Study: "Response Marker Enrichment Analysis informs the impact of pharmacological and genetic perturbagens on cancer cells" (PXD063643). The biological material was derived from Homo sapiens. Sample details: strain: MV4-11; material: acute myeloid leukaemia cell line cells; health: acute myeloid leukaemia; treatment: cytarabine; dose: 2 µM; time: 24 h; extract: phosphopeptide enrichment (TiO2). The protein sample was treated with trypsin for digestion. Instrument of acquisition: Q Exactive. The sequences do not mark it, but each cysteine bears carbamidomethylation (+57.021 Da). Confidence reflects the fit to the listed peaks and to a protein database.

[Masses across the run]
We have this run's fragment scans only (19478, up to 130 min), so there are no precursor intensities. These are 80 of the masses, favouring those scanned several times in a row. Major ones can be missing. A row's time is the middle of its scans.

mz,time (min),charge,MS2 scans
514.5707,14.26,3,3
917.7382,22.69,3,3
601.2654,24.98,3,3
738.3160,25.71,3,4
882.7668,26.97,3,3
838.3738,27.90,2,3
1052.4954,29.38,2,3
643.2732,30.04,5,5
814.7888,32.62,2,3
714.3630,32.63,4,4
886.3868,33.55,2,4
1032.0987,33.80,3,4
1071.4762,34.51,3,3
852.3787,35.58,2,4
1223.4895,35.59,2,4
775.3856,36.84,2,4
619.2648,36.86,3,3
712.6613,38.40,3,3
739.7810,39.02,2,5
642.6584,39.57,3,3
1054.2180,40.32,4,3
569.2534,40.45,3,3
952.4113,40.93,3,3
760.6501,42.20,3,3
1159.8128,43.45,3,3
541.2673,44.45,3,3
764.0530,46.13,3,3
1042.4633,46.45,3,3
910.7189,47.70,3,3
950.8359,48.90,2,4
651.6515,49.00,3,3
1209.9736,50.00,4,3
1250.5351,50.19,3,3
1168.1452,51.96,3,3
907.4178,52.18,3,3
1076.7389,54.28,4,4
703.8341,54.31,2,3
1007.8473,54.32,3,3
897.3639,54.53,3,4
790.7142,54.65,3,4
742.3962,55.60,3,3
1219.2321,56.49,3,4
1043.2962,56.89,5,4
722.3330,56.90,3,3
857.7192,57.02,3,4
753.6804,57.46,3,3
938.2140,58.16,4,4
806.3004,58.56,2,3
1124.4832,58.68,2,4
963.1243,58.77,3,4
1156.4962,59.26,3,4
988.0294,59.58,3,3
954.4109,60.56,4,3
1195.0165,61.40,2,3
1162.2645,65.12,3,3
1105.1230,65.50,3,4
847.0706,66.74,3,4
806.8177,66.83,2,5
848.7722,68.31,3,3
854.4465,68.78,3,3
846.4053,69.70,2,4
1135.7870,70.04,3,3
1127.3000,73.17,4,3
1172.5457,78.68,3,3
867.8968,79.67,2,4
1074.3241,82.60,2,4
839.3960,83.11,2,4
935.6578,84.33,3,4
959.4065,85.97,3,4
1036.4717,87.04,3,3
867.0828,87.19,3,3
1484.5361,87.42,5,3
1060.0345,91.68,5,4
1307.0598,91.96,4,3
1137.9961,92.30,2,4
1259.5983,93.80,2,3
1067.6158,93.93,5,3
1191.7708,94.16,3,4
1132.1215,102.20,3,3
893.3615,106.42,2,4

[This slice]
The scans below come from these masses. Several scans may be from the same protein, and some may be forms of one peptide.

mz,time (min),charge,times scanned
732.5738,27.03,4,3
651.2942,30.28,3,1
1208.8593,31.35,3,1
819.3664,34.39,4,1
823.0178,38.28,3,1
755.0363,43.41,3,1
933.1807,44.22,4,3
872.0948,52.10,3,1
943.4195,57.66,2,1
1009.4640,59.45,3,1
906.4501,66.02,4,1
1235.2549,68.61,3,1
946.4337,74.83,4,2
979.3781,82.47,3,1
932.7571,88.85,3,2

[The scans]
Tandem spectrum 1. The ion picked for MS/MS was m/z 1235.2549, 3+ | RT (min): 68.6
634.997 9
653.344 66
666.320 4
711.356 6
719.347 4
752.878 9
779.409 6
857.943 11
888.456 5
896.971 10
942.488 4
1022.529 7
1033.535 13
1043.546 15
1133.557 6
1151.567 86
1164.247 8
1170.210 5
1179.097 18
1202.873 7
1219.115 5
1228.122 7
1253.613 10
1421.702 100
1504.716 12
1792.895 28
Rank 1: unassigned

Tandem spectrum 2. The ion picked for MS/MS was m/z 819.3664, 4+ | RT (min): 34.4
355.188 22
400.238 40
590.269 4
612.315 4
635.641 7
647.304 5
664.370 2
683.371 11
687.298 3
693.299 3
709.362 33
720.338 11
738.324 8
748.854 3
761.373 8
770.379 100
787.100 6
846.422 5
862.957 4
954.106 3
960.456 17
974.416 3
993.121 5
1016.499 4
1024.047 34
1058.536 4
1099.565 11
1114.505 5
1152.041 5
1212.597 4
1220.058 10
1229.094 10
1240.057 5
Rank 1: (+42.01)-AGQPGHMPHGGSSNNLCHT(+79.97)LGPVHPPDPQR
Estimated probability: 25%
Could also be: (+42.01)-AGQPGHMPHGGS(+79.97)SNNLCHTLGPVHPPDPQR, 15%; (+42.01)-AGQPGHMPHGGSS(+79.97)NNLCHTLGPVHPPDPQR, 15%
Matched peaks (first sequence):
* 400.238 = y3
* 612.315 = y5
* 709.362 = y6
* 355.188 = y6^2
* 846.422 = y7
* 1099.565 = y10
* 590.269 = b6
* 1220.058 = y22-H2O^2

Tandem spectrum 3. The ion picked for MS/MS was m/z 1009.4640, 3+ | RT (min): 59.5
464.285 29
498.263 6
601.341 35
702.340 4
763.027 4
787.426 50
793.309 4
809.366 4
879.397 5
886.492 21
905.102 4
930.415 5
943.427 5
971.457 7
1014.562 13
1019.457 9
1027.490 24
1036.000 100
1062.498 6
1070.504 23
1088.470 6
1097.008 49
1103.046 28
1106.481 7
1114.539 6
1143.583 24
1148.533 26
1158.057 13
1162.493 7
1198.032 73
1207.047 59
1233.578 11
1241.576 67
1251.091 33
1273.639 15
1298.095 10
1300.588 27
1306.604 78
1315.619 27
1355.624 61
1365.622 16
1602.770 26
Rank 1: SLVESVSSS(+79.97)PNKESNEEEQVWHFLGK
Estimated probability: 70%
Could also be: SLVES(+79.97)VSSSPNKESNEEEQVWHFLGK, 5%
Matched peaks (first sequence):
* 464.285 = y4
* 601.341 = y5
* 787.426 = y6
* 886.492 = y7
* 1014.562 = y8
* 1143.583 = y9
* 1602.770 = y13
* 1036.000 = y17^2
* 1027.490 = y17-NH3^2
* 1070.504 = y18-H3PO4^2
* 1198.032 = y20-NH3^2
* 498.263 = b5-H2O
* 1306.604 = b23-H3PO4^2

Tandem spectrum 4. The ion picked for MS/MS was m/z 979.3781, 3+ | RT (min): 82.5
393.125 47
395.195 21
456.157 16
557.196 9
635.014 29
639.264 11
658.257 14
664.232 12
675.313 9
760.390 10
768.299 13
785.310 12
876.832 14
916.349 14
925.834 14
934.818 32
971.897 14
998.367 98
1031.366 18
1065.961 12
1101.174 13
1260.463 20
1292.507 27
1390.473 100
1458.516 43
Rank 1: S(+79.97)PQPPAEEDEDDFDDTLVAIDTYNC
Estimated probability: 90%
Matched peaks:
* 456.157 = y3
* 557.196 = y4
* 785.310 = y6
* 658.257 = b6
* 916.349 = b8
* 1031.366 = b9
* 1390.473 = b12
* 768.299 = y6-NH3
* 1292.507 = b12-H3PO4
* 639.264 = int PPAEED

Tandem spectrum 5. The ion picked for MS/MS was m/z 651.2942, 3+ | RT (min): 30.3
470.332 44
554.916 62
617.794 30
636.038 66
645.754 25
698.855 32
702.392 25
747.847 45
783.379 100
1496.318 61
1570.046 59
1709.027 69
Rank 1: DSSPASGTDRDS(+79.97)PEPLLK
Estimated probability: 45%
Could also be: DSSPAS(+79.97)GTDRDSPEPLLK, 10%
Matched peaks (first sequence):
* 470.332 = y4
* 747.847 = y13^2
* 783.379 = y14^2
* 698.855 = y13-H3PO4^2

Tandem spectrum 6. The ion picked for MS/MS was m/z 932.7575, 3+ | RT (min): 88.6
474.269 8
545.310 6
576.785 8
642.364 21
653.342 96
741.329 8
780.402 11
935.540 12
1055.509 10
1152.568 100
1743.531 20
Rank 1: DEPPPLS(+79.97)PAPLT(+79.97)PATPSSLDPFFSR
Estimated probability: 30%
Could also be: DEPPPLS(+79.97)PAPLTPAT(+79.97)PSSLDPFFSR, 20%; DEPPPLSPAPLT(+79.97)PAT(+79.97)PSSLDPFFSR, 10%
Matched peaks (first sequence):
* 653.342 = y5
* 1055.509 = y9
* 1152.568 = y10
* 576.785 = y10^2

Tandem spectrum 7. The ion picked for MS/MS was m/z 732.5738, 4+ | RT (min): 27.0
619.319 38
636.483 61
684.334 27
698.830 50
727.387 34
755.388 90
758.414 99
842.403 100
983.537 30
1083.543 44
Rank 1: EAEGSHGEGKAEAPT(+79.97)PDTQLDTEQPPR
Estimated probability: 30%
Could also be: EAEGS(+79.97)HGEGKAEAPTPDTQLDTEQPPR, 25%
Matched peaks (first sequence):
* 727.387 = y6
* 842.403 = y7
* 1083.543 = y9
* 698.830 = y12^2

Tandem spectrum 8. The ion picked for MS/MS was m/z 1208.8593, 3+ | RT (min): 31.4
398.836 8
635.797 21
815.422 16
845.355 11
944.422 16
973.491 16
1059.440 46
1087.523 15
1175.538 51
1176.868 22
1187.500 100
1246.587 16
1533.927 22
Rank 1: REESPMDVDQPS(+79.97)PSAQDTQSIASDGTPQGEKEK
Estimated probability: 80%
Matched peaks:
* 815.422 = y7
* 973.491 = y9
* 1175.538 = y11
* 1246.587 = y12
* 1087.523 = y21^2
* 845.355 = b7
* 944.422 = b8
* 1059.440 = b9
* 1187.500 = b10

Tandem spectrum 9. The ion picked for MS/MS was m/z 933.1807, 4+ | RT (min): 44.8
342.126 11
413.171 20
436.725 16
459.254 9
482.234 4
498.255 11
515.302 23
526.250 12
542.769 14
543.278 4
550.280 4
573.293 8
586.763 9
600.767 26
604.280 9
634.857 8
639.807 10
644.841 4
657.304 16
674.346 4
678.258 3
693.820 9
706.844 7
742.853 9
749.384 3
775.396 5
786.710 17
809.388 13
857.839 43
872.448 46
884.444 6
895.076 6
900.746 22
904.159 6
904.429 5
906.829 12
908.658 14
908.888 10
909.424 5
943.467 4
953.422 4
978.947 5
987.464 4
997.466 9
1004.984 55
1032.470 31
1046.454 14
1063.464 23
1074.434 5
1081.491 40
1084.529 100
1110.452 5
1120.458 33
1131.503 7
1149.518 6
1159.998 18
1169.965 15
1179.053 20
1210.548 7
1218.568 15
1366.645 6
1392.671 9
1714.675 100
Rank 1: KYTLENKEEGSLS(+79.97)DTEADAVSGQLPDPTTNPSAGK
Estimated probability: 30%
Could also be: KYTLENKEEGS(+79.97)LSDTEADAVSGQLPDPTTNPSAGK, 30%; KYTLENKEEGSLSDT(+79.97)EADAVSGQLPDPTTNPSAGK, 15%; KYTLENKEEGSLSDTEADAVS(+79.97)GQLPDPTTNPSAGK, 10%
Matched peaks (first sequence):
* 459.254 = y5
* 573.293 = y6
* 674.346 = y7
* 775.396 = y8
* 872.448 = y9
* 436.725 = y9^2
* 987.464 = y10
* 1084.529 = y11
* 542.769 = y11^2
* 1032.470 = y30^3
* 749.384 = b6
* 953.422 = b26^3
* 904.429 = y19-H2O^2

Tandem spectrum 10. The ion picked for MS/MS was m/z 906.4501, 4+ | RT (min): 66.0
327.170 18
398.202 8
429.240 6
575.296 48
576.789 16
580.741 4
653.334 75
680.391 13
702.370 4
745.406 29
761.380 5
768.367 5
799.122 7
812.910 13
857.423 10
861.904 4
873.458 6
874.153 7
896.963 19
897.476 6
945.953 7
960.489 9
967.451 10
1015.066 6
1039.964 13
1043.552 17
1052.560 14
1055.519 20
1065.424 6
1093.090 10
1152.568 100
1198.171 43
Rank 1: ES(+79.97)QLAHIKDEPPPLSPAPLTPATPSSLDPFFSR
Estimated probability: 60%
Could also be: ESQLAHIKDEPPPLS(+79.97)PAPLTPATPSSLDPFFSR, 30%
Matched peaks (first sequence):
* 653.334 = y5
* 327.170 = y5^2
* 768.367 = y6
* 1055.519 = y9
* 1152.568 = y10
* 576.789 = y10^2
* 861.904 = b15^2
* 945.953 = b17^2
* 761.380 = b7-H3PO4
* 812.910 = b15-H3PO4^2
* 896.963 = b17-H3PO4^2
* 1052.560 = b20-H3PO4^2

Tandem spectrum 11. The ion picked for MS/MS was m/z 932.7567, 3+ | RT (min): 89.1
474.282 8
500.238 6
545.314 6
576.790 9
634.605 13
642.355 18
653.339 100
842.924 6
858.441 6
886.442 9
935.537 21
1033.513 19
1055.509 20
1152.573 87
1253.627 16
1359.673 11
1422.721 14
Rank 1: DEPPPLS(+79.97)PAPLT(+79.97)PATPSSLDPFFSR
Estimated probability: 55%
Matched peaks:
* 653.339 = y5
* 1055.509 = y9
* 1152.573 = y10
* 576.790 = y10^2
* 1253.627 = y11
* 886.442 = b9-H3PO4
* 500.238 = int PSSLD

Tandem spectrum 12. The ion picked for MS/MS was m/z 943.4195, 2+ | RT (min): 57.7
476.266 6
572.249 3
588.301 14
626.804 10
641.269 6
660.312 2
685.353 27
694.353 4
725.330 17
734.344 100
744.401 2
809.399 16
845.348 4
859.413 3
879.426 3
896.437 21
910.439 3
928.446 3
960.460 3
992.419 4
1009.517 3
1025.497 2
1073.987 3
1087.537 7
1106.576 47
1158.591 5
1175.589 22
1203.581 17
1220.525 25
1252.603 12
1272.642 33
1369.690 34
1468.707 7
Rank 1: EMASPPS(+79.97)PLSGEFLDTK
Estimated probability: 99%
Matched peaks:
* 476.266 = y4
* 809.399 = y7
* 896.437 = y8
* 1009.517 = y9
* 1106.576 = y10
* 734.344 = y13^2
* 879.426 = y8-NH3
* 1175.589 = y11-H3PO4
* 588.301 = y11-H3PO4^2
* 1272.642 = y12-H3PO4
* 1369.690 = y13-H3PO4
* 685.353 = y13-H3PO4^2
* 725.330 = y13-H2O^2
* 572.249 = int PPS(+79.97)PL

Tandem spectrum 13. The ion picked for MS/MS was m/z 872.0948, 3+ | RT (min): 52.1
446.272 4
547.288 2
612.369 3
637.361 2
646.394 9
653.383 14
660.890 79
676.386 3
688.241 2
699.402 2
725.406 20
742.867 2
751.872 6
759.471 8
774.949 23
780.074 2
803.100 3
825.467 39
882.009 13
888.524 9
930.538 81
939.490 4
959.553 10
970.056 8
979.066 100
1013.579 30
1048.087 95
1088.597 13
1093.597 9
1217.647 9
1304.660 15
Rank 1: SGGECS(+79.97)PPLTVEPPVRPLSATLNR
Estimated probability: 90%
Matched peaks:
* 612.369 = y11^2
* 660.890 = y12^2
* 725.406 = y13^2
* 774.949 = y14^2
* 825.467 = y15^2
* 882.009 = y16^2
* 930.538 = y17^2
* 979.066 = y18^2
* 970.056 = y18-H2O^2
* 1013.579 = y19-H3PO4^2
* 1093.597 = y20-H3PO4^2

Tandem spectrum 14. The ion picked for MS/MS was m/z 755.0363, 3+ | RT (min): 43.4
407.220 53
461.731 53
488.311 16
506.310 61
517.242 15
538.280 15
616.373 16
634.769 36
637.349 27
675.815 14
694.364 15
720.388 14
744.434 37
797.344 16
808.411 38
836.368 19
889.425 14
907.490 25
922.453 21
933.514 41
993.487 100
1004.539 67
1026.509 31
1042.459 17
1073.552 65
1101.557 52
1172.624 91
Rank 1: LGHVVMGNNAVS(+79.97)PYQQVIEK
Estimated probability: 99%
Matched peaks:
* 488.311 = y4
* 616.373 = y5
* 744.434 = y6
* 907.490 = y7
* 1004.539 = y8
* 506.310 = b5
* 637.349 = b6
* 694.364 = b7
* 808.411 = b8
* 922.453 = b9
* 461.731 = b9^2
* 993.487 = b10
* 1073.552 = y9-H3PO4
* 1172.624 = y10-H3PO4
* 1026.509 = y19-H3PO4^2
* 538.280 = b11-NH3^2
* 517.242 = int PYQQ

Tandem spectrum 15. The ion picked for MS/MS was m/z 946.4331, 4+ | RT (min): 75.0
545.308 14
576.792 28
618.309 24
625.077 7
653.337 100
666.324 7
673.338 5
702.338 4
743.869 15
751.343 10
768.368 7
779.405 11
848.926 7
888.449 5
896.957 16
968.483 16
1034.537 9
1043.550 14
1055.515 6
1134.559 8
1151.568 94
Rank 1: ESQLAHIKDEPPPLS(+79.97)PAPLT(+79.97)PAT(+79.97)PSSLDPFFSR
Estimated probability: 80%
Matched peaks:
* 653.337 = y5
* 768.368 = y6
* 968.483 = y8
* 1055.515 = y9
* 576.792 = y10^2
* 751.343 = y13^2
* 666.324 = b6
* 779.405 = b7
* 1151.568 = b10
* 673.338 = b12^2
* 618.309 = y11-H3PO4^2
* 1134.559 = b10-NH3
* 896.957 = b17-H3PO4^2

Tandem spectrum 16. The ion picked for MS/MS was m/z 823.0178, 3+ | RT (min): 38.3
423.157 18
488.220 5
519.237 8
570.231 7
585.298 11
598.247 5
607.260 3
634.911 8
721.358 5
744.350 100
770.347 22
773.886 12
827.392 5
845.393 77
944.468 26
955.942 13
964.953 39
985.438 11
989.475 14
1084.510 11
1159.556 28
Rank 1: (-17.03)-QGGSQPSSFS(+79.97)PGQSQVTPQDQEK
Estimated probability: 65%
Could also be: (-17.03)-QGGSQPSS(+79.97)FSPGQSQVTPQDQEK, 15%; (-17.03)-QGGSQPS(+79.97)SFSPGQSQVTPQDQEK, 5%
Matched peaks (first sequence):
* 519.237 = y4
* 744.350 = y6
* 845.393 = y7
* 944.468 = y8
* 1159.556 = y10
* 721.358 = y13^2
* 827.392 = y7-H2O
* 964.953 = y18-H3PO4^2
* 423.157 = b5-H2O
* 598.247 = int PQDQE

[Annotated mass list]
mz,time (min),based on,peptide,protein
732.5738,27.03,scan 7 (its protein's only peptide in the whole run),EAEGSHGEGKAEAPT(+79.97)PDTQLDTEQPPR (only a guess),"DMBX1, if the peptide is right (rests on one peptide)"
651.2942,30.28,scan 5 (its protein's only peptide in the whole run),DSSPASGTDRDS(+79.97)PEPLLK (only a guess),"HMX3, if the peptide is right (rests on one peptide)"
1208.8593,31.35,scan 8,REESPMDVDQPS(+79.97)PSAQDTQSIASDGTPQGEKEK (uncertain),"HUWE1, if the peptide is right"
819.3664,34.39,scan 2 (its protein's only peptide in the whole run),(+42.01)-AGQPGHMPHGGSSNNLCHT(+79.97)LGPVHPPDPQR (only a guess),"NEK6, if the peptide is right (rests on one peptide)"
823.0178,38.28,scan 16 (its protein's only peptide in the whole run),(-17.03)-QGGSQPSSFS(+79.97)PGQSQVTPQDQEK (site uncertain),CSTF2T (rests on one peptide)
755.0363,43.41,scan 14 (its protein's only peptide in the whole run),LGHVVMGNNAVS(+79.97)PYQQVIEK,EIF3E (rests on one peptide)
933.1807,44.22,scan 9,KYTLENKEEGSLS(+79.97)DTEADAVSGQLPDPTTNPSAGK (site uncertain),LRRC47
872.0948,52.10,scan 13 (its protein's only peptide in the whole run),SGGECS(+79.97)PPLTVEPPVRPLSATLNR,MIA3 (rests on one peptide)
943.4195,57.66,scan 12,EMASPPS(+79.97)PLSGEFLDTK,LILRB4 (or a close relative)
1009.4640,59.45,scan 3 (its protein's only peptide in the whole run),SLVESVSSS(+79.97)PNKESNEEEQVWHFLGK (uncertain),"PPA2, if the peptide is right (rests on one peptide)"
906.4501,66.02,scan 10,ES(+79.97)QLAHIKDEPPPLSPAPLTPATPSSLDPFFSR (site uncertain),HUWE1
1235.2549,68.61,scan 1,not assigned,-
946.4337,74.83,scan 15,ESQLAHIKDEPPPLS(+79.97)PAPLT(+79.97)PAT(+79.97)PSSLDPFFSR (uncertain),"HUWE1, if the peptide is right"
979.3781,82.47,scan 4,S(+79.97)PQPPAEEDEDDFDDTLVAIDTYNC,HNRNPUL1
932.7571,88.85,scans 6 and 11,DEPPPLS(+79.97)PAPLT(+79.97)PATPSSLDPFFSR (uncertain),"HUWE1, if the peptide is right"